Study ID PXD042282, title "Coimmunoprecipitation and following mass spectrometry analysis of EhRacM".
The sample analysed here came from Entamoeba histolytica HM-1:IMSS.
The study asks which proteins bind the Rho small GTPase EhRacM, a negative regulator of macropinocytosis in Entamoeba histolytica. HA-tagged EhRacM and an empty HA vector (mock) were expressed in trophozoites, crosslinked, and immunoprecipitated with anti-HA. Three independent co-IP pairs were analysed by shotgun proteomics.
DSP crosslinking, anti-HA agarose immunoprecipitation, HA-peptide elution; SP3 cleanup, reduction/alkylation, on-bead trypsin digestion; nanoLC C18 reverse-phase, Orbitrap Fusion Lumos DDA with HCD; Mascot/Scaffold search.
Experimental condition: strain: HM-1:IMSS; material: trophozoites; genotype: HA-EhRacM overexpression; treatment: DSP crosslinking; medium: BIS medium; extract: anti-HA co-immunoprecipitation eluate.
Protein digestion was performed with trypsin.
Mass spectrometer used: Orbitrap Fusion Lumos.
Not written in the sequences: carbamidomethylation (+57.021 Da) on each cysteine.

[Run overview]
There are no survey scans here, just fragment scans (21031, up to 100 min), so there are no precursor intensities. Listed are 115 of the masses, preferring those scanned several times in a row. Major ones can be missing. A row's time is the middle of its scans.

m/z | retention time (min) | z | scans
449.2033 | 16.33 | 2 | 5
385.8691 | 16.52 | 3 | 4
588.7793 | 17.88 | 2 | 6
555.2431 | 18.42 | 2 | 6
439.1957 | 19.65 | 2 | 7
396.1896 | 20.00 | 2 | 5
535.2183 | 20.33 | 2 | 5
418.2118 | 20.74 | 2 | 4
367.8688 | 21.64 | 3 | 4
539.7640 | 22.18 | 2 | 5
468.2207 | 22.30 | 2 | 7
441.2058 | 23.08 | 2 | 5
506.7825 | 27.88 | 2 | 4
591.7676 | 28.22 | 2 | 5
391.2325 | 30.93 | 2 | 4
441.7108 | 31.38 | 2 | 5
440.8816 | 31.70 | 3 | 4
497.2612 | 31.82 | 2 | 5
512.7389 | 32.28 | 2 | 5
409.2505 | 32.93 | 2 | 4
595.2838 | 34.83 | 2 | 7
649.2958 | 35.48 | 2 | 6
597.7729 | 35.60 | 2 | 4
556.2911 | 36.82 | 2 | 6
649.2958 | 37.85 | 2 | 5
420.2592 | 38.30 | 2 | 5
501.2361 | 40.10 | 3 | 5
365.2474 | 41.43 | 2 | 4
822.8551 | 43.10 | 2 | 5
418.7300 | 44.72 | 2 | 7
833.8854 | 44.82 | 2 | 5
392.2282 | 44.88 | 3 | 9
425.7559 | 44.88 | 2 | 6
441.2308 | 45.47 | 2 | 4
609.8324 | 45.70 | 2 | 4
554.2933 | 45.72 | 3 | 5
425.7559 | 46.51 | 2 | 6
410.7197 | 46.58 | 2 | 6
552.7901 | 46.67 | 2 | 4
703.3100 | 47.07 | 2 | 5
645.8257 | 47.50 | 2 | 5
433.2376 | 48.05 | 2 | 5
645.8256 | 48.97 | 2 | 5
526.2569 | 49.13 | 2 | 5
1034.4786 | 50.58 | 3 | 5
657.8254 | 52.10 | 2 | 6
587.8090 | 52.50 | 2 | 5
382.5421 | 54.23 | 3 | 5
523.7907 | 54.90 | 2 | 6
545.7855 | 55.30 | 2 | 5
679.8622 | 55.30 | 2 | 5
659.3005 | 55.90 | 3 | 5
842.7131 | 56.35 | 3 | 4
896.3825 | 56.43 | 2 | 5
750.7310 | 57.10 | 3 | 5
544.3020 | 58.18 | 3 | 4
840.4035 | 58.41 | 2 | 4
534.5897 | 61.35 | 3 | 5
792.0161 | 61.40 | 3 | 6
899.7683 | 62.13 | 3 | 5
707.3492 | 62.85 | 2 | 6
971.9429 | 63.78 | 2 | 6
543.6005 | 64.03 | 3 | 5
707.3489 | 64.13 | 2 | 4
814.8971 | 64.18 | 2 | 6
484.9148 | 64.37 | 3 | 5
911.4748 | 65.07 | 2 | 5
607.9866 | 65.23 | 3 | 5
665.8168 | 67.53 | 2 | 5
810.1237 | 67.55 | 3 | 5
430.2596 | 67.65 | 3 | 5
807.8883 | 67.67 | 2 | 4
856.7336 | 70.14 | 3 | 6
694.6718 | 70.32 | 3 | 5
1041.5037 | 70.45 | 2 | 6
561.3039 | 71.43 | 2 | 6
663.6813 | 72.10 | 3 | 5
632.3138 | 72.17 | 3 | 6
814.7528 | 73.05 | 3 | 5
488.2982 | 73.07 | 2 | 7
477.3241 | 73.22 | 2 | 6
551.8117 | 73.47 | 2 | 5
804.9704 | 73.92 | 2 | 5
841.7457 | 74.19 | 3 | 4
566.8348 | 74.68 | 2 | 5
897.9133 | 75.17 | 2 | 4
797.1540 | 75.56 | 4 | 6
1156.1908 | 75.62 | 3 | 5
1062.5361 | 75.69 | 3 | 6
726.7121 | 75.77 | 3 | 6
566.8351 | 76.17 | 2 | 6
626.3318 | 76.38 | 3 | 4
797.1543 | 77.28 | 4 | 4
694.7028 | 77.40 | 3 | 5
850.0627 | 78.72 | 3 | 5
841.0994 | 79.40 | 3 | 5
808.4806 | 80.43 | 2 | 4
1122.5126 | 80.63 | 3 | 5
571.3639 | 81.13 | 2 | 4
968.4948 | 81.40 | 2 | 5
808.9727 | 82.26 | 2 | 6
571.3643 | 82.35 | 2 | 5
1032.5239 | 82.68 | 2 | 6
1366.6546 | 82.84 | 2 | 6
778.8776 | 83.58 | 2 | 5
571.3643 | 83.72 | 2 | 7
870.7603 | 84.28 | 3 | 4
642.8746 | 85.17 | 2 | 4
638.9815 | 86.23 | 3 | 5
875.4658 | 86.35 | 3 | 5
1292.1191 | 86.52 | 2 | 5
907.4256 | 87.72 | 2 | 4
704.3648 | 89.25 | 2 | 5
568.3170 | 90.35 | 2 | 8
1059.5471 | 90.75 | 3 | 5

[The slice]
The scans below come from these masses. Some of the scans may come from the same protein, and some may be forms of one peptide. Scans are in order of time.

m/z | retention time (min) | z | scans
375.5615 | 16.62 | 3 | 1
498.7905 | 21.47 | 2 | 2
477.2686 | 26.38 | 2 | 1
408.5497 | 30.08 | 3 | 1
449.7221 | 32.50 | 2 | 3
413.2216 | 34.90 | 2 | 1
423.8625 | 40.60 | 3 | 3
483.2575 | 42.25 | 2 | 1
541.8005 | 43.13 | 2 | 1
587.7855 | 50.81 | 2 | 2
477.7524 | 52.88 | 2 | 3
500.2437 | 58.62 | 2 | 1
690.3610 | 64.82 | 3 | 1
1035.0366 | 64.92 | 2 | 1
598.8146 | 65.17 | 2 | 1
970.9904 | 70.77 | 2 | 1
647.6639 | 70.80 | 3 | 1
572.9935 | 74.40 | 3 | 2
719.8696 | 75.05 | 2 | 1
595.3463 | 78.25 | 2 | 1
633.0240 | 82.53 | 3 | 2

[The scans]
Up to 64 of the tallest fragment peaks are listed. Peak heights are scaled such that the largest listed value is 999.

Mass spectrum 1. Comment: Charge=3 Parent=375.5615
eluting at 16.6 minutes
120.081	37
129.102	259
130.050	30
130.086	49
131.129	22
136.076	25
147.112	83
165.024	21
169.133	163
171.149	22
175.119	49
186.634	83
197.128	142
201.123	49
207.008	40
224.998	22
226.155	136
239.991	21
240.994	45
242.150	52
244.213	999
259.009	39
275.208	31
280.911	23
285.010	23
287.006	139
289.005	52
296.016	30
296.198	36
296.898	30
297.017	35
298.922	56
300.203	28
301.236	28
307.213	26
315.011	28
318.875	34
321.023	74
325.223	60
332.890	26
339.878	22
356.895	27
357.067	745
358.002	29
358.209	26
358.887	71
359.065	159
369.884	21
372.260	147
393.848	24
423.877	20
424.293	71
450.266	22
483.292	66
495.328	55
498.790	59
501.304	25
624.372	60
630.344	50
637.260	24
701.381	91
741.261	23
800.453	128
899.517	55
Sequences that fit:
  KPVVAEEPKK, probability 99%
From: Ribosomal protein L19 (EHI_110340, C4LU86)
Annotated peaks:
| m/z | ion |
|---|---|
| 147.112 | y1 |
| 275.208 | y2 |
| 372.260 | y3 |
| 186.634 | y3 2+ |
| 501.304 | y4 |
| 630.344 | y5 |
| 701.381 | y6 |
| 800.453 | y7 |
| 899.517 | y8 |
| 450.266 | y8 2+ |
| 498.790 | y9 2+ |
| 226.155 | b2 |
| 325.223 | b3 |
| 424.293 | b4 |
| 495.328 | b5 |
| 624.372 | b6 |
| 129.102 | y1-H2O |
| 130.086 | y1-NH3 |
| 483.292 | y4-H2O |
| 242.150 | y4-H2O 2+ |
| 307.213 | b3-H2O |
| 369.884 | parent-NH3 3+ |
| 296.198 | int PVV |

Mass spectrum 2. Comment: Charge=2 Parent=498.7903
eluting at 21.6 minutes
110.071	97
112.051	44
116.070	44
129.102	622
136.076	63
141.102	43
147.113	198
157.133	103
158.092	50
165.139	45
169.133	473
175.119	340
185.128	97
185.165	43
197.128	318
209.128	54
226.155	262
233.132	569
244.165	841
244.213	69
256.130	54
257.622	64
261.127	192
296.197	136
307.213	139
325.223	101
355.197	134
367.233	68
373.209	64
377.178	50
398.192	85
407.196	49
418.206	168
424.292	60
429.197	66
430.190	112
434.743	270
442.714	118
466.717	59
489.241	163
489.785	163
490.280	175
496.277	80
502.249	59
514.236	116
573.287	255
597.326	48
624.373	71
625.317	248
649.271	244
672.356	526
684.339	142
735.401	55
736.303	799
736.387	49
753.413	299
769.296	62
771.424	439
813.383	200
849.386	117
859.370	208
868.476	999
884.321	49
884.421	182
Compared with scan 1, the neutral mass is about 128.10 Da lighter. The peaks in common include scan 1's b2, b3, b4, b6 and y1. Moved by the same mass: that scan's y3 to 244.165 (y2 here), y4 to 373.209 (y3 here), y5 to 502.249 (y4 here), y6 to 573.287 (y5 here), y7 to 672.356 (y6 here).
Sequences that fit:
  KPVVAEEPK, probability 99%
From: Ribosomal protein L19 (EHI_110340, C4LU86)
Annotated peaks:
| m/z | ion |
|---|---|
| 147.113 | y1 |
| 244.165 | y2 |
| 373.209 | y3 |
| 502.249 | y4 |
| 573.287 | y5 |
| 672.356 | y6 |
| 771.424 | y7 |
| 868.476 | y8 |
| 434.743 | y8 2+ |
| 226.155 | b2 |
| 325.223 | b3 |
| 424.292 | b4 |
| 624.373 | b6 |
| 753.413 | b7 |
| 129.102 | y1-H2O |
| 355.197 | y3-H2O |
| 209.128 | b2-NH3 |
| 307.213 | b3-H2O |
| 735.401 | b7-H2O |
| 736.387 | b7-NH3 |
| 489.785 | parent-H2O 2+ |
| 490.280 | parent-NH3 2+ |
| 169.133 | int PV-CO |
| 197.128 | int PV |
| 296.197 | int PVV |
| 367.233 | int PVVA |
| 429.197 | int VAEE |
| 496.277 | int PVVAE |
| 625.317 | int PVVAEE |

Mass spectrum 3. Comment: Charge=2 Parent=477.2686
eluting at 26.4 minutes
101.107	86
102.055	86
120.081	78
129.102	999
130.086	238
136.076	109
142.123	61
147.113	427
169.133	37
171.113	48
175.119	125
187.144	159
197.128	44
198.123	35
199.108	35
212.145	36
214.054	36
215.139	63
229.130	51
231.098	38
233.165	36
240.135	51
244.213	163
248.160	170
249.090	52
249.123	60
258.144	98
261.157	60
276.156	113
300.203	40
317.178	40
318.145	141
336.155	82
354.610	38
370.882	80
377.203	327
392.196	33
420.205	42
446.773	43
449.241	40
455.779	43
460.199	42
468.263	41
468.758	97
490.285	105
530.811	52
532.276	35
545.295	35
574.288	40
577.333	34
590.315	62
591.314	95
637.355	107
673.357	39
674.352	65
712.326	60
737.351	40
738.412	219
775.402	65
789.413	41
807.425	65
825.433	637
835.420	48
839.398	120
Sequences that fit:
  KSTFITEK, probability 99%
From: Ribosomal protein L19 (EHI_110340, C4LU86)
Annotated peaks:
| m/z | ion |
|---|---|
| 147.113 | y1 |
| 276.156 | y2 |
| 377.203 | y3 |
| 490.285 | y4 |
| 637.355 | y5 |
| 738.412 | y6 |
| 825.433 | y7 |
| 317.178 | b3 |
| 577.333 | b5 |
| 807.425 | b7 |
| 129.102 | y1-H2O |
| 130.086 | y1-NH3 |
| 258.144 | y2-H2O |
| 198.123 | b2-H2O |
| 199.108 | b2-NH3 |
| 789.413 | b7-H2O |
| 101.107 | a1 |
| 468.263 | parent-H2O 2+ |
| 468.758 | parent-NH3 2+ |
| 187.144 | int IT-CO |
| 197.128 | int IT-H2O |
| 215.139 | int IT |
| 231.098 | int TE |
| 249.123 | int TF |
| 318.145 | int STF-H2O |
| 336.155 | int STF |
| 449.241 | int STFI |
| 102.055 | Imm-E |
| 120.081 | Imm-F |

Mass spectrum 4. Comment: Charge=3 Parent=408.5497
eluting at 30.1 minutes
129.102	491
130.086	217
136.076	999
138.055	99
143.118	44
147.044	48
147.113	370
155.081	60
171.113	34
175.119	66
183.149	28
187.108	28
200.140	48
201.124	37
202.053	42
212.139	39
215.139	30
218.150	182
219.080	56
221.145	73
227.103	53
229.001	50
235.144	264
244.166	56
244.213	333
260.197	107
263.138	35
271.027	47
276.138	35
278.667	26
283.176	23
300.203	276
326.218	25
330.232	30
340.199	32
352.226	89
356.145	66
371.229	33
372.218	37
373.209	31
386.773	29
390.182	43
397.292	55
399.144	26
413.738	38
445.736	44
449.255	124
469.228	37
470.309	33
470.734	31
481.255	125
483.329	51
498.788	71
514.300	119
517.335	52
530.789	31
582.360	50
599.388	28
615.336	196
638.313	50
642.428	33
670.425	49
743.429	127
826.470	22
Sequences that fit:
  YVAM(ox)KPEEIK, probability 99%
From: phenylalanine--tRNA ligase (EHI_002130, C4M828)
Annotated peaks:
| m/z | ion |
|---|---|
| 147.113 | y1 |
| 260.197 | y2 |
| 615.336 | y5 |
| 743.429 | y6 |
| 372.218 | y6 2+ |
| 445.736 | y7 2+ |
| 481.255 | y8 2+ |
| 530.789 | y9 2+ |
| 263.138 | b2 |
| 129.102 | y1-H2O |
| 130.086 | y1-NH3 |
| 371.229 | y3-H2O |
| 826.470 | y7-CH4SO |
| 413.738 | y7-CH4SO 2+ |
| 449.255 | y8-CH4SO 2+ |
| 498.788 | y9-CH4SO 2+ |
| 235.144 | a2 |
| 143.118 | int VA-CO |
| 171.113 | int VA |
| 219.080 | int AM(ox) |
| 227.103 | int PE |
| 276.138 | int M(ox)K |
| 356.145 | int PEE |
| 469.228 | int PEEI |
| 136.076 | Imm-Y |

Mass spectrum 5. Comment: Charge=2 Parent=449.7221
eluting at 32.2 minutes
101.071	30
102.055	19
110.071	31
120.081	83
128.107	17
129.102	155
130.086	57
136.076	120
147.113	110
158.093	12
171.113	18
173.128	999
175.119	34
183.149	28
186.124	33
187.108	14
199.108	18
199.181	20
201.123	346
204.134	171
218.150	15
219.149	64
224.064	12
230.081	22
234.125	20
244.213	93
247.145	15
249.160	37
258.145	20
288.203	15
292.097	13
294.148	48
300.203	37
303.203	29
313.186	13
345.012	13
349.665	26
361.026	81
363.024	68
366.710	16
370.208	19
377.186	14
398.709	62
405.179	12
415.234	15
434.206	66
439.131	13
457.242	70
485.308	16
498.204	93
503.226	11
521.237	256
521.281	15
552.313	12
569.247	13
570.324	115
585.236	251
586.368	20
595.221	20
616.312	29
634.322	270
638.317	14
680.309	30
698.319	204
Sequences that fit:
  SLLSGM(ox)M(ox)K, probability 99%
From: phenylalanine--tRNA ligase (EHI_002130, C4M828)
Annotated peaks:
| m/z | ion |
|---|---|
| 147.113 | y1 |
| 294.148 | y2 |
| 498.204 | y4 |
| 585.236 | y5 |
| 698.319 | y6 |
| 349.665 | y6 2+ |
| 201.123 | b2 |
| 129.102 | y1-H2O |
| 130.086 | y1-NH3 |
| 377.186 | y3-CH4SO |
| 434.206 | y4-CH4SO |
| 521.237 | y5-CH4SO |
| 634.322 | y6-CH4SO |
| 680.309 | y6-H2O |
| 173.128 | a2 |
| 258.145 | int LSG |
| 292.097 | int SGM(ox) |
| 405.179 | int LSGM(ox) |
| 439.131 | int SGM(ox)M(ox) |

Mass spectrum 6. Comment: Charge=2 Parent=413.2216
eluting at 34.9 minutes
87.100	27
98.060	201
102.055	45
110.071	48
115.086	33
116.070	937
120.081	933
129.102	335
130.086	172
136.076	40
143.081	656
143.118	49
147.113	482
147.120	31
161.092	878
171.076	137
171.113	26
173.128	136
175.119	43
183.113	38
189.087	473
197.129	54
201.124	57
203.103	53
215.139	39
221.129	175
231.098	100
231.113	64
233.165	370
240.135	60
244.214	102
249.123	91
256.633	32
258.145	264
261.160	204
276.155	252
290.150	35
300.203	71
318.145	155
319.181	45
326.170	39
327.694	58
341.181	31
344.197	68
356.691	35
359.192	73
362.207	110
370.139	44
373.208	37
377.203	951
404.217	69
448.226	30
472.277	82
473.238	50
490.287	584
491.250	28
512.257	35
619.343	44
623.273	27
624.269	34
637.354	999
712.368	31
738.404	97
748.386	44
Compared with scan 3, this peptide measures about 128.09 Da lighter. Shared peaks include that scan's y1, y2, y3, y4, y5 and y6. Moved by the same mass: that scan's b3 to 189.087 (b2 here).
Sequences that fit:
  STFITEK, probability 99%
From: Ribosomal protein L19 (EHI_110340, C4LU86)
Annotated peaks:
| m/z | ion |
|---|---|
| 147.113 | y1 |
| 276.155 | y2 |
| 377.203 | y3 |
| 490.287 | y4 |
| 637.354 | y5 |
| 319.181 | y5 2+ |
| 738.404 | y6 |
| 189.087 | b2 |
| 129.102 | y1-H2O |
| 130.086 | y1-NH3 |
| 258.145 | y2-H2O |
| 359.192 | y3-H2O |
| 472.277 | y4-H2O |
| 619.343 | y5-H2O |
| 171.076 | b2-H2O |
| 318.145 | b3-H2O |
| 161.092 | a2 |
| 404.217 | parent-H2O 2+ |
| 197.129 | int IT-H2O |
| 203.103 | int TE-CO |
| 215.139 | int IT |
| 221.129 | int TF-CO |
| 231.098 | int TE |
| 231.113 | int TF-H2O |
| 233.165 | int FI-CO |
| 249.123 | int TF |
| 261.160 | int FI |
| 344.197 | int TFI-H2O |
| 362.207 | int TFI |
| 491.250 | int FITE |
| 102.055 | Imm-E |
| 120.081 | Imm-F |

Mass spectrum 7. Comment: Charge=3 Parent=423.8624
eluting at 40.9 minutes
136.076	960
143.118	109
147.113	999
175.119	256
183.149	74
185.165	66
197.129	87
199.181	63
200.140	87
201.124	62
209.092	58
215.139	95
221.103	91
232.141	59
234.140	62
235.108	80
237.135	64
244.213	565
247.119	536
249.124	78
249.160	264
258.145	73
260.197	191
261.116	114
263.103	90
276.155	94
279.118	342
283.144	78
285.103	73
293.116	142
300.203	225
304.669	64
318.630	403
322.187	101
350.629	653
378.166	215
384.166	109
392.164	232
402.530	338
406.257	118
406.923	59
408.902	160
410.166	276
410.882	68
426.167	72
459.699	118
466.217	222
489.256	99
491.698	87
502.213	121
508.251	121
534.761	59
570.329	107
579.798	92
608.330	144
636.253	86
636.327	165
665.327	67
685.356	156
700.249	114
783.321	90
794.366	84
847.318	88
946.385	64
Sequences that fit:
  HM(ox)YHDFYLK, probability 99%
From: Ribosomal protein L19 (EHI_110340, C4LU86)
Annotated peaks:
| m/z | ion |
|---|---|
| 147.113 | y1 |
| 260.197 | y2 |
| 570.329 | y4 |
| 685.356 | y5 |
| 285.103 | b2 |
| 293.116 | b4 2+ |
| 700.249 | b5 |
| 350.629 | b5 2+ |
| 847.318 | b6 |
| 221.103 | b2-CH4SO |
| 384.166 | b3-CH4SO |
| 636.253 | b5-CH4SO |
| 783.321 | b6-CH4SO |
| 946.385 | b7-CH4SO |
| 402.530 | parent-CH4SO 3+ |
| 426.167 | int DFY |
| 136.076 | Imm-Y |

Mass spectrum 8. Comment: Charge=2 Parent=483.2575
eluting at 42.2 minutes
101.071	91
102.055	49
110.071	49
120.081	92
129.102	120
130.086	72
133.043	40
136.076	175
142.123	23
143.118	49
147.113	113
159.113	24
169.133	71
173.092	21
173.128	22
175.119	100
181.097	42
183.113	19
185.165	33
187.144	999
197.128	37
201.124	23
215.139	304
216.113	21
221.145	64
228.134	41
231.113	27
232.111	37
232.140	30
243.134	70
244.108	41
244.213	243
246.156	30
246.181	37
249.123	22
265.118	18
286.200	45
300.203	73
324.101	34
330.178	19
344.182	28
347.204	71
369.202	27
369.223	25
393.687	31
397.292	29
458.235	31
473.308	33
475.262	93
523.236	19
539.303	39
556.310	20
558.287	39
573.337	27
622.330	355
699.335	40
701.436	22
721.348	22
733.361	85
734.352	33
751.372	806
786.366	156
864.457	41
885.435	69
Sequences that fit:
  TLEFQTAR, probability 99%
From: phenylalanine--tRNA ligase (EHI_002130, C4M828)
Annotated peaks:
| m/z | ion |
|---|---|
| 175.119 | y1 |
| 246.156 | y2 |
| 347.204 | y3 |
| 475.262 | y4 |
| 622.330 | y5 |
| 751.372 | y6 |
| 864.457 | y7 |
| 215.139 | b2 |
| 344.182 | b3 |
| 330.178 | y3-NH3 |
| 458.235 | y4-NH3 |
| 733.361 | y6-H2O |
| 734.352 | y6-NH3 |
| 197.128 | b2-H2O |
| 187.144 | a2 |
| 173.092 | int TA |
| 101.071 | Imm-Q |
| 102.055 | Imm-E |
| 120.081 | Imm-F |
Further peaks fit a co-eluting peptide: LEYCVSCGIHGR [z=3] - y2 232.140, b2 243.134, y3 369.202, y5 539.303, y6 699.335, y7 786.366, y8 885.435

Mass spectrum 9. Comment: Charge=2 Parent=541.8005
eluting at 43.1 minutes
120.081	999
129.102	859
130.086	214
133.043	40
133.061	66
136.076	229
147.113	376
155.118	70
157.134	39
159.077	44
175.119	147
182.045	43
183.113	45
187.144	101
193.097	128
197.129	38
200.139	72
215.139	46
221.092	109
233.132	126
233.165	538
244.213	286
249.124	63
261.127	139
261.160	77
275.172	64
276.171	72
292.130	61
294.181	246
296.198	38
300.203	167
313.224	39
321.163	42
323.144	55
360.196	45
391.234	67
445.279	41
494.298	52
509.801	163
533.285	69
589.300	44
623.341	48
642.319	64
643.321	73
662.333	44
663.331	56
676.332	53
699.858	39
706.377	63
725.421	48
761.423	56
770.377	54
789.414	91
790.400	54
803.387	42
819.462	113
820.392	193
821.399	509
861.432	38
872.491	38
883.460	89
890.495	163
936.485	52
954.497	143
Sequences that fit:
  KALM(ox)ESIFK, probability 99%
From: Ribosomal protein L19 (EHI_110340, C4LU86)
Annotated peaks:
| m/z | ion |
|---|---|
| 147.113 | y1 |
| 294.181 | y2 |
| 494.298 | y4 |
| 623.341 | y5 |
| 770.377 | y6 |
| 883.460 | y7 |
| 954.497 | y8 |
| 200.139 | b2 |
| 313.224 | b3 |
| 589.300 | b5 |
| 676.332 | b6 |
| 789.414 | b7 |
| 936.485 | b8 |
| 129.102 | y1-H2O |
| 130.086 | y1-NH3 |
| 276.171 | y2-H2O |
| 706.377 | y6-CH4SO |
| 819.462 | y7-CH4SO |
| 890.495 | y8-CH4SO |
| 183.113 | b2-NH3 |
| 296.198 | b3-NH3 |
| 725.421 | b7-CH4SO |
| 872.491 | b8-CH4SO |
| 761.423 | a7 |
| 509.801 | parent-CH4SO 2+ |
| 533.285 | parent-NH3 2+ |
| 120.081 | Imm-F |

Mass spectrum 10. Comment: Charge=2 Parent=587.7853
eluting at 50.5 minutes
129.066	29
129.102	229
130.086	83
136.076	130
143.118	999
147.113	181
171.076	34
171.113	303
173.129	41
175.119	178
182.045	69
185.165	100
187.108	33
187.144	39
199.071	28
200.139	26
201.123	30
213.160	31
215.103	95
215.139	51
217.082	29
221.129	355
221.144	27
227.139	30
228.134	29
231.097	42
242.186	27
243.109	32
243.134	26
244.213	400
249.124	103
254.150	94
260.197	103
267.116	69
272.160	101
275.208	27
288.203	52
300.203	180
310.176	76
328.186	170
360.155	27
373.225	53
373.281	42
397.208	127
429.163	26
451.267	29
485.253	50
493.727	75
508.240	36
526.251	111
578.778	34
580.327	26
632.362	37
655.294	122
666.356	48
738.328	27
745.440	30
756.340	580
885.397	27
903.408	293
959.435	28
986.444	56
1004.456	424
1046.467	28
Sequences that fit:
  GITFTEESYK, probability 99%
From: phenylalanine--tRNA ligase (EHI_002130, C4M828)
Annotated peaks:
| m/z | ion |
|---|---|
| 147.113 | y1 |
| 310.176 | y2 |
| 397.208 | y3 |
| 526.251 | y4 |
| 655.294 | y5 |
| 756.340 | y6 |
| 903.408 | y7 |
| 1004.456 | y8 |
| 171.113 | b2 |
| 272.160 | b3 |
| 129.102 | y1-H2O |
| 130.086 | y1-NH3 |
| 508.240 | y4-H2O |
| 738.328 | y6-H2O |
| 885.397 | y7-H2O |
| 986.444 | y8-H2O |
| 493.727 | y8-H2O 2+ |
| 254.150 | b3-H2O |
| 143.118 | a2 |
| 578.778 | parent-H2O 2+ |
| 187.144 | int IT-CO |
| 199.071 | int ES-H2O |
| 215.139 | int IT |
| 217.082 | int ES |
| 221.129 | int TF-CO |
| 231.097 | int TE |
| 249.124 | int TF |
| 136.076 | Imm-Y |

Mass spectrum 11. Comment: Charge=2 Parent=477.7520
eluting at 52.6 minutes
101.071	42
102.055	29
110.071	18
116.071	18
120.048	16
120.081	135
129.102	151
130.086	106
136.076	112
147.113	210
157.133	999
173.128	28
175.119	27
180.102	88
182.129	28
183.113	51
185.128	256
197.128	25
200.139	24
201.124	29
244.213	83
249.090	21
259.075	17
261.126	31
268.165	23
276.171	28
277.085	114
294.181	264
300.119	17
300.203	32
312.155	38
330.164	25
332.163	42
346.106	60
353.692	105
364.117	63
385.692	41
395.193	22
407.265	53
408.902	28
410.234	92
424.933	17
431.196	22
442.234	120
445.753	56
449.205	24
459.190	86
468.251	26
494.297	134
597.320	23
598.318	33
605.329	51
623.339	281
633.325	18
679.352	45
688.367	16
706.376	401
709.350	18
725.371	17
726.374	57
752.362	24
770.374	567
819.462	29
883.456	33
Relative to scan 9, the neutral mass is about 128.10 Da lighter. The peaks in common include scan 9's y1, y2, y4, y5, y6 and y7. Moved by the same mass: that scan's b3 to 185.128 (b2 here).
Sequences that fit:
  ALM(ox)ESIFK, probability 99%
From: Ribosomal protein L19 (EHI_110340, C4LU86)
Annotated peaks:
| m/z | ion |
|---|---|
| 147.113 | y1 |
| 294.181 | y2 |
| 407.265 | y3 |
| 494.297 | y4 |
| 623.339 | y5 |
| 770.374 | y6 |
| 385.692 | y6 2+ |
| 883.456 | y7 |
| 442.234 | y7 2+ |
| 185.128 | b2 |
| 332.163 | b3 |
| 129.102 | y1-H2O |
| 130.086 | y1-NH3 |
| 276.171 | y2-H2O |
| 605.329 | y5-H2O |
| 706.376 | y6-CH4SO |
| 752.362 | y6-H2O |
| 353.692 | y6-CH4SO 2+ |
| 819.462 | y7-CH4SO |
| 410.234 | y7-CH4SO 2+ |
| 268.165 | b3-CH4SO |
| 597.320 | b6-CH4SO |
| 157.133 | a2 |
| 445.753 | parent-CH4SO 2+ |
| 173.128 | int SI-CO |
| 183.113 | int SI-H2O |
| 201.124 | int SI |
| 249.090 | int M(ox)E-CO |
| 259.075 | int M(ox)E-H2O |
| 261.126 | int LM(ox) |
| 277.085 | int M(ox)E |
| 312.155 | int ESI-H2O |
| 330.164 | int ESI |
| 346.106 | int M(ox)ES-H2O |
| 364.117 | int M(ox)ES |
| 102.055 | Imm-E |
| 120.081 | Imm-F |

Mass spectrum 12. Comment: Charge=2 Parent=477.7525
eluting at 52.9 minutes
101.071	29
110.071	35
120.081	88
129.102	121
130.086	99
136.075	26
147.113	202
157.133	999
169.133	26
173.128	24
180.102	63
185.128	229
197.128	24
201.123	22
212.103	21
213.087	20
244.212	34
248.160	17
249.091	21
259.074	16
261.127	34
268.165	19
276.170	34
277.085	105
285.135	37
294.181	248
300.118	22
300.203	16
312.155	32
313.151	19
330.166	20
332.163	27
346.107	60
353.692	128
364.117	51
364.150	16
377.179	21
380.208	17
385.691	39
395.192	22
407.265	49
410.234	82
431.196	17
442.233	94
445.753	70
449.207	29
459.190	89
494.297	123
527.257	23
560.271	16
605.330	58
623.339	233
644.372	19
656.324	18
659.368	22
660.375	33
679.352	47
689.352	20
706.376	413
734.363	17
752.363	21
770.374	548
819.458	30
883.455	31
The same precursor as scan 11 and at about the same time. The peaks in common include scan 11's y2, y3, y4, y5, y6, y6 2+, y7 and y7 2+.
Sequences that fit:
  ALM(ox)ESIFK, probability 99%
From: Ribosomal protein L19 (EHI_110340, C4LU86)
Annotated peaks:
| m/z | ion |
|---|---|
| 147.113 | y1 |
| 294.181 | y2 |
| 407.265 | y3 |
| 494.297 | y4 |
| 623.339 | y5 |
| 770.374 | y6 |
| 385.691 | y6 2+ |
| 883.455 | y7 |
| 442.233 | y7 2+ |
| 185.128 | b2 |
| 332.163 | b3 |
| 129.102 | y1-H2O |
| 130.086 | y1-NH3 |
| 276.170 | y2-H2O |
| 605.330 | y5-H2O |
| 706.376 | y6-CH4SO |
| 752.363 | y6-H2O |
| 353.692 | y6-CH4SO 2+ |
| 377.179 | y6-NH3 2+ |
| 819.458 | y7-CH4SO |
| 410.234 | y7-CH4SO 2+ |
| 268.165 | b3-CH4SO |
| 157.133 | a2 |
| 445.753 | parent-CH4SO 2+ |
| 173.128 | int SI-CO |
| 201.123 | int SI |
| 249.091 | int M(ox)E-CO |
| 259.074 | int M(ox)E-H2O |
| 261.127 | int LM(ox) |
| 277.085 | int M(ox)E |
| 312.155 | int ESI-H2O |
| 330.166 | int ESI |
| 346.107 | int M(ox)ES-H2O |
| 364.117 | int M(ox)ES |
| 120.081 | Imm-F |

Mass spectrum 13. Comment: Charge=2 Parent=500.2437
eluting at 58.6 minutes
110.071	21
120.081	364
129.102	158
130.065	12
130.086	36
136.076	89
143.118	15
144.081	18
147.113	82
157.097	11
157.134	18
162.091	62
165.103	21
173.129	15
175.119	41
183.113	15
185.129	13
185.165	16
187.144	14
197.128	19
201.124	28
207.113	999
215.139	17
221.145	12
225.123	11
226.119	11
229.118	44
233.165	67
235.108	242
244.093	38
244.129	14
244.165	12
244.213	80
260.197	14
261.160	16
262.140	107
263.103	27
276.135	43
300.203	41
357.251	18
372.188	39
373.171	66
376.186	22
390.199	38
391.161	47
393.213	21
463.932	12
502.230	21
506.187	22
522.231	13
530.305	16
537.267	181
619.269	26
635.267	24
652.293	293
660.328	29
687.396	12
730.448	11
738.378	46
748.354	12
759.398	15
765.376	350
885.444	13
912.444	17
Sequences that fit:
  SFIDFQDK, probability 99%
From: phenylalanine--tRNA ligase (EHI_002130, C4M828)
Annotated peaks:
| m/z | ion |
|---|---|
| 147.113 | y1 |
| 262.140 | y2 |
| 390.199 | y3 |
| 537.267 | y4 |
| 652.293 | y5 |
| 765.376 | y6 |
| 912.444 | y7 |
| 235.108 | b2 |
| 129.102 | y1-H2O |
| 130.086 | y1-NH3 |
| 244.129 | y2-H2O |
| 372.188 | y3-H2O |
| 373.171 | y3-NH3 |
| 635.267 | y5-NH3 |
| 748.354 | y6-NH3 |
| 207.113 | a2 |
| 201.124 | int ID-CO |
| 229.118 | int ID |
| 233.165 | int FI-CO |
| 244.093 | int QD |
| 261.160 | int FI |
| 263.103 | int DF |
| 276.135 | int FQ |
| 376.186 | int FID |
| 391.161 | int DFQ |
| 506.187 | int DFQD |
| 120.081 | Imm-F |

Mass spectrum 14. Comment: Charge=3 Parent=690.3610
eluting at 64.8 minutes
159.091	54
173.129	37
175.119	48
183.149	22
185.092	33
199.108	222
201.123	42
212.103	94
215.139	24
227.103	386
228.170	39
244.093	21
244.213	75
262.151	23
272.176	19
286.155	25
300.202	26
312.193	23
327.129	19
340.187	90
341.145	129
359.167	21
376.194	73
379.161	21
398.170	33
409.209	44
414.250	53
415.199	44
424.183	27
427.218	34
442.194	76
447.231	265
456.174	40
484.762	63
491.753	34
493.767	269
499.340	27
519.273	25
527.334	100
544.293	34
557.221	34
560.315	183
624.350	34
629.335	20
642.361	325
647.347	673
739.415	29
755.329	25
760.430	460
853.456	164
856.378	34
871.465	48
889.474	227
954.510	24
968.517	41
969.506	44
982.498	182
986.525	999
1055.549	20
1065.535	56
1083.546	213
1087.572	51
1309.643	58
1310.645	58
Sequences that fit:
  KVWLDPNETPEISLANSR, probability 99%
From: Ribosomal protein L19 (EHI_110340, C4LU86)
Annotated peaks:
| m/z | ion |
|---|---|
| 175.119 | y1 |
| 262.151 | y2 |
| 376.194 | y3 |
| 447.231 | y4 |
| 560.315 | y5 |
| 647.347 | y6 |
| 760.430 | y7 |
| 889.474 | y8 |
| 986.525 | y9 |
| 493.767 | y9 2+ |
| 1087.572 | y10 |
| 544.293 | y10 2+ |
| 228.170 | b2 |
| 414.250 | b3 |
| 527.334 | b4 |
| 642.361 | b5 |
| 739.415 | b6 |
| 853.456 | b7 |
| 982.498 | b8 |
| 491.753 | b8 2+ |
| 1083.546 | b9 |
| 1309.643 | b11 |
| 359.167 | y3-NH3 |
| 629.335 | y6-H2O |
| 871.465 | y8-H2O |
| 968.517 | y9-H2O |
| 969.506 | y9-NH3 |
| 484.762 | y9-H2O 2+ |
| 624.350 | b5-H2O |
| 1065.535 | b9-H2O |
| 499.340 | a4 |
| 954.510 | a8 |
| 1055.549 | a9 |
| 173.129 | int IS-CO |
| 199.108 | int TP |
| 201.123 | int IS |
| 212.103 | int PN |
| 227.103 | int PE |
| 244.093 | int NE |
| 286.155 | int VW |
| 327.129 | int DPN |
| 340.187 | int PEI |
| 341.145 | int PNE |
| 415.199 | int WLD |
| 427.218 | int PEIS |
| 442.194 | int PNET |
| 456.174 | int DPNE |
| 159.091 | Imm-W |
| 1310.645 | b11 isotope |

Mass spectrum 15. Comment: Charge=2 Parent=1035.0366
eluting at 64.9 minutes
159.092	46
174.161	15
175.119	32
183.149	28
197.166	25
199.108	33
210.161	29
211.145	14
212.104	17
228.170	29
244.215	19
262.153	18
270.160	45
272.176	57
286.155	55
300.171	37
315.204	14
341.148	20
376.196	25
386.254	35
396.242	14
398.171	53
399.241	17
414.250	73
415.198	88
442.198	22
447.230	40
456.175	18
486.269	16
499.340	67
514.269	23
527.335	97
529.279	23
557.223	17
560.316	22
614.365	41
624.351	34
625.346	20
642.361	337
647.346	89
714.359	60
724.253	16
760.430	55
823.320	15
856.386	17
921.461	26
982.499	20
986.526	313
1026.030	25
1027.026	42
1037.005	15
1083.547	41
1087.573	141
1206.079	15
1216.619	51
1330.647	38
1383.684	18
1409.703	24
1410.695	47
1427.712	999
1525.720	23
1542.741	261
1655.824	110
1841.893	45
Same neutral mass as scan 14, at another charge and at about the same time. The peaks in common include scan 14's y2, y3, y4, y5, y6, y7, y9 and y10.
Sequences that fit:
  KVWLDPNETPEISLANSR, probability 99%
From: Ribosomal protein L19 (EHI_110340, C4LU86)
Annotated peaks:
| m/z | ion |
|---|---|
| 175.119 | y1 |
| 262.153 | y2 |
| 376.196 | y3 |
| 447.230 | y4 |
| 560.316 | y5 |
| 647.346 | y6 |
| 760.430 | y7 |
| 986.526 | y9 |
| 1087.573 | y10 |
| 1216.619 | y11 |
| 1427.712 | y13 |
| 714.359 | y13 2+ |
| 1542.741 | y14 |
| 1655.824 | y15 |
| 1841.893 | y16 |
| 921.461 | y16 2+ |
| 228.170 | b2 |
| 414.250 | b3 |
| 527.335 | b4 |
| 642.361 | b5 |
| 982.499 | b8 |
| 1083.547 | b9 |
| 1409.703 | y13-H2O |
| 1410.695 | y13-NH3 |
| 1525.720 | y14-NH3 |
| 210.161 | b2-H2O |
| 211.145 | b2-NH3 |
| 396.242 | b3-H2O |
| 624.351 | b5-H2O |
| 386.254 | a3 |
| 499.340 | a4 |
| 614.365 | a5 |
| 1026.030 | parent-H2O 2+ |
| 199.108 | int TP |
| 212.104 | int PN |
| 272.176 | int WL-CO |
| 286.155 | int VW |
| 300.171 | int WL |
| 341.148 | int PNE |
| 399.241 | int VWL |
| 415.198 | int WLD |
| 456.175 | int DPNE |
| 514.269 | int VWLD |
| 159.092 | Imm-W |

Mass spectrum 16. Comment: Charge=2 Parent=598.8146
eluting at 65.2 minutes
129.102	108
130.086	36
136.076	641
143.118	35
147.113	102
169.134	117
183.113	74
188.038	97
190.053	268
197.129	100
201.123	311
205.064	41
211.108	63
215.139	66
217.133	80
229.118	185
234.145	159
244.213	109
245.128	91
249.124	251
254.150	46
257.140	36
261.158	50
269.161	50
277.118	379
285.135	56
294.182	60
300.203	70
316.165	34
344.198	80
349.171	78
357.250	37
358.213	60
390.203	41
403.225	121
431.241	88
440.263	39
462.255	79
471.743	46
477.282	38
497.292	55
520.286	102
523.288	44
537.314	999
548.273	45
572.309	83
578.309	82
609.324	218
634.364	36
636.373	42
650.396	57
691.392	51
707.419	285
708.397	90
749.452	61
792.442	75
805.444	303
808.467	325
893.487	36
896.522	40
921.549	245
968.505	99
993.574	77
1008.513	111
Sequences that fit:
  EVYPVFLDSK, probability 99%
From: phenylalanine--tRNA ligase (EHI_002130, C4M828)
Annotated peaks:
| m/z | ion |
|---|---|
| 147.113 | y1 |
| 234.145 | y2 |
| 349.171 | y3 |
| 462.255 | y4 |
| 609.324 | y5 |
| 708.397 | y6 |
| 805.444 | y7 |
| 403.225 | y7 2+ |
| 968.505 | y8 |
| 229.118 | b2 |
| 129.102 | y1-H2O |
| 130.086 | y1-NH3 |
| 211.108 | b2-H2O |
| 201.123 | a2 |
| 344.198 | int PVF |
| 572.309 | int PVFLD |
| 136.076 | Imm-Y |

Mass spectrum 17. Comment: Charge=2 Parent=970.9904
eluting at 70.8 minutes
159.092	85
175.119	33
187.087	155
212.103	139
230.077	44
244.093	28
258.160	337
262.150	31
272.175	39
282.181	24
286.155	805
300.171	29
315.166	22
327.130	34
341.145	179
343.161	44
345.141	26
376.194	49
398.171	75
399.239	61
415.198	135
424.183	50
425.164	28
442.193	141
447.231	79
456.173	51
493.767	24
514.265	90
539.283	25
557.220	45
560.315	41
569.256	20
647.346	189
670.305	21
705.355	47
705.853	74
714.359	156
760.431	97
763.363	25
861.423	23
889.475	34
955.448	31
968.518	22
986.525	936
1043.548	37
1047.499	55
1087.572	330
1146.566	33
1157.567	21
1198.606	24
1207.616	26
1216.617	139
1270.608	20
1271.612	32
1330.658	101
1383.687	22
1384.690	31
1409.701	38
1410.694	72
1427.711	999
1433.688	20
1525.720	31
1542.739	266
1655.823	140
Relative to scan 15, this peptide measures about 128.09 Da lighter. Shared peaks include that scan's y7, y9, y10, y11, y13, y13 2+, y14 and y15. Shifted by that mass: that scan's b3 to 286.155 (b2 here), b4 to 399.239 (b3 here), b5 to 514.265 (b4 here), b9 to 955.448 (b8 here).
Sequences that fit:
  VWLDPNETPEISLANSR, probability 99%
From: Ribosomal protein L19 (EHI_110340, C4LU86)
Annotated peaks:
| m/z | ion |
|---|---|
| 175.119 | y1 |
| 262.150 | y2 |
| 376.194 | y3 |
| 447.231 | y4 |
| 560.315 | y5 |
| 647.346 | y6 |
| 760.431 | y7 |
| 889.475 | y8 |
| 986.525 | y9 |
| 493.767 | y9 2+ |
| 1087.572 | y10 |
| 1216.617 | y11 |
| 1330.658 | y12 |
| 1427.711 | y13 |
| 714.359 | y13 2+ |
| 1542.739 | y14 |
| 1655.823 | y15 |
| 286.155 | b2 |
| 399.239 | b3 |
| 514.265 | b4 |
| 955.448 | b8 |
| 968.518 | y9-H2O |
| 1198.606 | y11-H2O |
| 1409.701 | y13-H2O |
| 1410.694 | y13-NH3 |
| 705.355 | y13-H2O 2+ |
| 705.853 | y13-NH3 2+ |
| 1525.720 | y14-NH3 |
| 763.363 | y14-NH3 2+ |
| 258.160 | a2 |
| 212.103 | int PN |
| 244.093 | int NE |
| 272.175 | int WL-CO |
| 300.171 | int WL |
| 327.130 | int DPN |
| 341.145 | int PNE |
| 345.141 | int NET |
| 415.198 | int WLD |
| 442.193 | int PNET |
| 456.173 | int DPNE |
| 159.092 | Imm-W |

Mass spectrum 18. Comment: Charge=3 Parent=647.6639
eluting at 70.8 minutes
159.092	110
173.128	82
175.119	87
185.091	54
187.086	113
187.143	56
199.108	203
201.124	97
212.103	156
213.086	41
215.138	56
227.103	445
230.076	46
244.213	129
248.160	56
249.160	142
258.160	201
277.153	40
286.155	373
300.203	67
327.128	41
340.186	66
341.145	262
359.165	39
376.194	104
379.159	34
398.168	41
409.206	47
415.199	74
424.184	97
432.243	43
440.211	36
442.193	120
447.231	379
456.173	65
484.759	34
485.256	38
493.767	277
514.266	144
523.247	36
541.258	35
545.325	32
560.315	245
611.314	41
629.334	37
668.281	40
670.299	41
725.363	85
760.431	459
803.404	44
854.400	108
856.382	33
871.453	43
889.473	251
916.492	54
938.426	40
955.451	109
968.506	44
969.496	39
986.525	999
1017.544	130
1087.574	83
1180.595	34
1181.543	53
The same neutral mass as scan 17, in a different charge state and at about the same time. Shared peaks include that scan's y3, y4, y5, y7, y8, y9, y9 2+ and y10.
Sequences that fit:
  VWLDPNETPEISLANSR, probability 99%
From: Ribosomal protein L19 (EHI_110340, C4LU86)
Annotated peaks:
| m/z | ion |
|---|---|
| 175.119 | y1 |
| 376.194 | y3 |
| 447.231 | y4 |
| 560.315 | y5 |
| 760.431 | y7 |
| 889.473 | y8 |
| 986.525 | y9 |
| 493.767 | y9 2+ |
| 1087.574 | y10 |
| 286.155 | b2 |
| 514.266 | b4 |
| 611.314 | b5 |
| 725.363 | b6 |
| 854.400 | b7 |
| 955.451 | b8 |
| 1181.543 | b10 |
| 359.165 | y3-NH3 |
| 629.334 | y6-H2O |
| 969.496 | y9-NH3 |
| 484.759 | y9-H2O 2+ |
| 485.256 | y9-NH3 2+ |
| 938.426 | b8-NH3 |
| 258.160 | a2 |
| 173.128 | int IS-CO |
| 185.091 | int DP-CO |
| 199.108 | int TP |
| 201.124 | int IS |
| 212.103 | int PN |
| 213.086 | int DP |
| 227.103 | int PE |
| 327.128 | int DPN |
| 340.186 | int PEI |
| 341.145 | int PNE |
| 415.199 | int WLD |
| 440.211 | int LDPN |
| 442.193 | int PNET |
| 456.173 | int DPNE |
| 159.092 | Imm-W |

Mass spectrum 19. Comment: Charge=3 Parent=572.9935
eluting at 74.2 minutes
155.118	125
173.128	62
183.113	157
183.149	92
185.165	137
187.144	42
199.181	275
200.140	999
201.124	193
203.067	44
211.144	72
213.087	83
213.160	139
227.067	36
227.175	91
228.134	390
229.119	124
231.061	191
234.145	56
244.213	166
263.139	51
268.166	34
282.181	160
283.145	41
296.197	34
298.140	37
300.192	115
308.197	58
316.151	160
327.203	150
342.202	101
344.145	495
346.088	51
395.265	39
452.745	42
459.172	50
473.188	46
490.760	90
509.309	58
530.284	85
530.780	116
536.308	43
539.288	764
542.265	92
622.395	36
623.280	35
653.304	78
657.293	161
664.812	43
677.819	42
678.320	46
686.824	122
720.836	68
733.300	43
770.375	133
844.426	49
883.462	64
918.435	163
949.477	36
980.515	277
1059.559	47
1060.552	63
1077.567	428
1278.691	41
Sequences that fit:
  NIVLSLPPLIN(deam)GNHSK, probability 98%
From: phenylalanine--tRNA ligase (EHI_002130, C4M828)
Annotated peaks:
| m/z | ion |
|---|---|
| 234.145 | y2 |
| 542.265 | y5 |
| 657.293 | y6 |
| 770.375 | y7 |
| 883.462 | y8 |
| 980.515 | y9 |
| 490.760 | y9 2+ |
| 1077.567 | y10 |
| 539.288 | y10 2+ |
| 228.134 | b2 |
| 327.203 | b3 |
| 1059.559 | y10-H2O |
| 530.284 | y10-H2O 2+ |
| 530.780 | y10-NH3 2+ |
| 509.309 | b5-H2O |
| 622.395 | b6-H2O |
| 200.140 | a2 |
| 173.128 | int LS-CO |
| 183.113 | int LS-H2O |
| 183.149 | int LP-CO |
| 185.165 | int IV-CO |
| 199.181 | int LI-CO |
| 201.124 | int LS |
| 211.144 | int LP |
| 213.160 | int IV |
| 227.175 | int LI |
| 229.119 | int IN(deam) |
| 282.181 | int VLS-H2O |
| 300.192 | int VLS |
| 308.197 | int LPP |
| 342.202 | int LIN(deam) |
| 536.308 | int PPLIN(deam) |

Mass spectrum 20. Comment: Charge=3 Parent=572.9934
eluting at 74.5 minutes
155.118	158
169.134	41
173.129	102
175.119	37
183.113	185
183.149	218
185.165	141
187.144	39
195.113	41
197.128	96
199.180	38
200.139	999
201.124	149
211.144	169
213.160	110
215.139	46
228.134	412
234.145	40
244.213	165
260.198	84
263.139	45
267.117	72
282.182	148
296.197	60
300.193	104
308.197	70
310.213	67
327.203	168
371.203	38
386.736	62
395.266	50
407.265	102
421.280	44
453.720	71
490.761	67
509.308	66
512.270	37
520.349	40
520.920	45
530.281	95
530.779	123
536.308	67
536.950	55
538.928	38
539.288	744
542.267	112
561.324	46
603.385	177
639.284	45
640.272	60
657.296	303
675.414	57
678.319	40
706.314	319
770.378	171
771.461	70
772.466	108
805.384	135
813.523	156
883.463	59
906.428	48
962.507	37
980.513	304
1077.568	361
Same precursor as scan 19 and at about the same time. The peaks in common include scan 19's y5, y6, y7, y8, y9, y9 2+, y10 and y10 2+.
Sequences that fit:
  NIVLSLPPLIN(deam)GNHSK, probability 98%
From: phenylalanine--tRNA ligase (EHI_002130, C4M828)
Annotated peaks:
| m/z | ion |
|---|---|
| 234.145 | y2 |
| 371.203 | y3 |
| 542.267 | y5 |
| 657.296 | y6 |
| 770.378 | y7 |
| 883.463 | y8 |
| 980.513 | y9 |
| 490.761 | y9 2+ |
| 1077.568 | y10 |
| 539.288 | y10 2+ |
| 228.134 | b2 |
| 327.203 | b3 |
| 639.284 | y6-H2O |
| 640.272 | y6-NH3 |
| 962.507 | y9-H2O |
| 530.281 | y10-H2O 2+ |
| 530.779 | y10-NH3 2+ |
| 509.308 | b5-H2O |
| 200.139 | a2 |
| 173.129 | int LS-CO |
| 183.113 | int LS-H2O |
| 183.149 | int LP-CO |
| 185.165 | int IV-CO |
| 195.113 | int PP |
| 201.124 | int LS |
| 211.144 | int LP |
| 213.160 | int IV |
| 282.182 | int VLS-H2O |
| 300.193 | int VLS |
| 308.197 | int LPP |
| 421.280 | int LPPL |
| 536.308 | int PPLIN(deam) |

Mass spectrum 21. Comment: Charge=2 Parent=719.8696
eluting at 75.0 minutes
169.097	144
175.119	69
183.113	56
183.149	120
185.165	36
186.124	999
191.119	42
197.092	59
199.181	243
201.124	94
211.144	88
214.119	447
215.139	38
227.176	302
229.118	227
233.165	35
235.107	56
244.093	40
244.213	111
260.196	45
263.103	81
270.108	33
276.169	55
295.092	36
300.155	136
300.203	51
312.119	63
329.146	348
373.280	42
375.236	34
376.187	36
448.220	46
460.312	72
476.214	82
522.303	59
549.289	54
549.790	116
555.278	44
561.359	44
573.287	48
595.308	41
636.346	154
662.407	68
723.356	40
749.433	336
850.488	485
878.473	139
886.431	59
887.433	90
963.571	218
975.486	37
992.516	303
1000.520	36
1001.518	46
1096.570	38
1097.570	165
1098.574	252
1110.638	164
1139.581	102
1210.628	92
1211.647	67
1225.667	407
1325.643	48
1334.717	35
Sequences that fit:
  LDAFNELNFVTR, probability 99%
From: Uncharacterized protein (EHI_125690, C4LVV6)
Annotated peaks:
| m/z | ion |
|---|---|
| 175.119 | y1 |
| 276.169 | y2 |
| 375.236 | y3 |
| 522.303 | y4 |
| 636.346 | y5 |
| 749.433 | y6 |
| 878.473 | y7 |
| 992.516 | y8 |
| 1139.581 | y9 |
| 1210.628 | y10 |
| 1325.643 | y11 |
| 229.118 | b2 |
| 300.155 | b3 |
| 975.486 | y8-NH3 |
| 201.124 | a2 |
Further peaks fit a co-eluting peptide: NVDFITSTTSLLK [z=2] - b2 214.119, y2 260.196, b3 329.146, y3 373.280, y4 460.312, b4 476.214, y5 561.359, y6 662.407, y8 850.488, y9 963.571, y10 1110.638, y11 1225.667

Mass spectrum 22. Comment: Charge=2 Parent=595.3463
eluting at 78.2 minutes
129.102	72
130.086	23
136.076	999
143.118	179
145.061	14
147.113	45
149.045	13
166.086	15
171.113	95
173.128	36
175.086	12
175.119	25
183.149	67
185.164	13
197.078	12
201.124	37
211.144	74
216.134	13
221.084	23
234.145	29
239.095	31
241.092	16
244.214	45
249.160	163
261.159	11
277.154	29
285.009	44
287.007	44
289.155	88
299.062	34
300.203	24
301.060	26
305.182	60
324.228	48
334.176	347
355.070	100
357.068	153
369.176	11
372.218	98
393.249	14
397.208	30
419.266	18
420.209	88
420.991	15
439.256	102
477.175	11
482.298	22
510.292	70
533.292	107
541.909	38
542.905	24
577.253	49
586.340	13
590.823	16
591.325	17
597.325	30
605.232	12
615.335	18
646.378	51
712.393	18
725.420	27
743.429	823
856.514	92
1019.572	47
Sequences that fit:
  GLYIPLLDASK, probability 99%
From: Uncharacterized protein (EHI_125690, C4LVV6)
Annotated peaks:
| m/z | ion |
|---|---|
| 147.113 | y1 |
| 234.145 | y2 |
| 305.182 | y3 |
| 420.209 | y4 |
| 533.292 | y5 |
| 646.378 | y6 |
| 743.429 | y7 |
| 372.218 | y7 2+ |
| 856.514 | y8 |
| 1019.572 | y9 |
| 510.292 | y9 2+ |
| 171.113 | b2 |
| 334.176 | b3 |
| 129.102 | y1-H2O |
| 130.086 | y1-NH3 |
| 216.134 | y2-H2O |
| 725.420 | y7-H2O |
| 143.118 | a2 |
| 586.340 | parent-H2O 2+ |
| 183.149 | int IP-CO |
| 211.144 | int IP |
| 249.160 | int LY-CO |
| 277.154 | int LY |
| 324.228 | int IPL |
| 439.256 | int PLLD |
| 597.325 | int PLLDAS |
| 136.076 | Imm-Y |

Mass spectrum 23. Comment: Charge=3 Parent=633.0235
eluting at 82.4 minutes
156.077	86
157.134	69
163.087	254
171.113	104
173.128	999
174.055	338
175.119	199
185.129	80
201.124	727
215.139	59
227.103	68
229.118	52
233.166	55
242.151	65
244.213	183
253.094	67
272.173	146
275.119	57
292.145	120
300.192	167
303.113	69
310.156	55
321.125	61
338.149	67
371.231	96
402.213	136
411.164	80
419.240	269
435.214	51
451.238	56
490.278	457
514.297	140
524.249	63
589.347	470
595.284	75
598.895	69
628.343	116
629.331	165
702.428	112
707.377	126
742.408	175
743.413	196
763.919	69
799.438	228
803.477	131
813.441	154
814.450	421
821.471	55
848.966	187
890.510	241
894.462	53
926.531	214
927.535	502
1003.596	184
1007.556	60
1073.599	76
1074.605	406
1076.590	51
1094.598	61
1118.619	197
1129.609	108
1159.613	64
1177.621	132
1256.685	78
Sequences that fit:
  SLVAIGTHDLSTLVAPFR, probability 99%
From: phenylalanine--tRNA ligase (EHI_002130, C4M828)
Annotated peaks:
| m/z | ion |
|---|---|
| 175.119 | y1 |
| 419.240 | y3 |
| 490.278 | y4 |
| 589.347 | y5 |
| 702.428 | y6 |
| 803.477 | y7 |
| 890.510 | y8 |
| 1003.596 | y9 |
| 1118.619 | y10 |
| 628.343 | y11 2+ |
| 707.377 | y13 2+ |
| 763.919 | y14 2+ |
| 799.438 | y15 2+ |
| 848.966 | y16 2+ |
| 201.124 | b2 |
| 300.192 | b3 |
| 371.231 | b4 |
| 894.462 | b9 |
| 1007.556 | b10 |
| 402.213 | y3-NH3 |
| 1177.621 | b12-H2O |
| 173.128 | a2 |
| 157.134 | int AI-CO |
| 171.113 | int VA |
| 185.129 | int AI |
| 215.139 | int TL |
| 229.118 | int DL |
| 242.151 | int AIG |
| 253.094 | int HD |
| 411.164 | int GTHD |

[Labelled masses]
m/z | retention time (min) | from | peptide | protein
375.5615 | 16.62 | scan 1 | KPVVAEEPKK | Ribosomal protein L19 (C4LU86)
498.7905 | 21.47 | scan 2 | KPVVAEEPK | Ribosomal protein L19 (C4LU86)
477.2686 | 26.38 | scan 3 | KSTFITEK | Ribosomal protein L19 (C4LU86)
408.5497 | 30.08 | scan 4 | YVAM(ox)KPEEIK | phenylalanine--tRNA ligase (C4M828)
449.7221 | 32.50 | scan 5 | SLLSGM(ox)M(ox)K | phenylalanine--tRNA ligase (C4M828)
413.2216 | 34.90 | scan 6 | STFITEK | Ribosomal protein L19 (C4LU86)
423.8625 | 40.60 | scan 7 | HM(ox)YHDFYLK | Ribosomal protein L19 (C4LU86)
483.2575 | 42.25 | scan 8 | TLEFQTAR | phenylalanine--tRNA ligase (C4M828)
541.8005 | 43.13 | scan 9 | KALM(ox)ESIFK | Ribosomal protein L19 (C4LU86)
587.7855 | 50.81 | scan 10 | GITFTEESYK | phenylalanine--tRNA ligase (C4M828)
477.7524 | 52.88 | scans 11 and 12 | ALM(ox)ESIFK | Ribosomal protein L19 (C4LU86)
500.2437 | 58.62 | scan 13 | SFIDFQDK | phenylalanine--tRNA ligase (C4M828)
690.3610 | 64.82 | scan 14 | KVWLDPNETPEISLANSR | Ribosomal protein L19 (C4LU86)
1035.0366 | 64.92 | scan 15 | KVWLDPNETPEISLANSR | Ribosomal protein L19 (C4LU86)
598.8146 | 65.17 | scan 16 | EVYPVFLDSK | phenylalanine--tRNA ligase (C4M828)
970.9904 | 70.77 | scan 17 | VWLDPNETPEISLANSR | Ribosomal protein L19 (C4LU86)
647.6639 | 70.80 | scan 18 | VWLDPNETPEISLANSR | Ribosomal protein L19 (C4LU86)
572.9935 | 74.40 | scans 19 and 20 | NIVLSLPPLIN(deam)GNHSK | phenylalanine--tRNA ligase (C4M828)
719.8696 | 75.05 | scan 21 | LDAFNELNFVTR | Uncharacterized protein (C4LVV6)
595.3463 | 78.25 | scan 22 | GLYIPLLDASK | Uncharacterized protein (C4LVV6)
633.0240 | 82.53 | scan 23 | SLVAIGTHDLSTLVAPFR | phenylalanine--tRNA ligase (C4M828)

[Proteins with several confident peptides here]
- Scans 1, 2, 3, 6, 7, 9, 11, 12, 14, 15, 17 and 18: 9 peptides of Ribosomal protein L19 (EHI_110340, C4LU86). These scans cover residues 21-38, 118-126, 136-144 and 162-179 of its 198 residues.
- Scans 4, 5, 8, 10, 13, 16, 19, 20 and 23: 8 peptides of phenylalanine--tRNA ligase (EHI_002130, C4M828). These scans cover residues 109-126, 136-163, 199-224, 423-430 and 432-439 of its 574 residues.
- Scans 21 and 22: 2 peptides of Uncharacterized protein (EHI_125690, C4LVV6). These scans cover residues 247-257 and 315-326 of its 363 residues.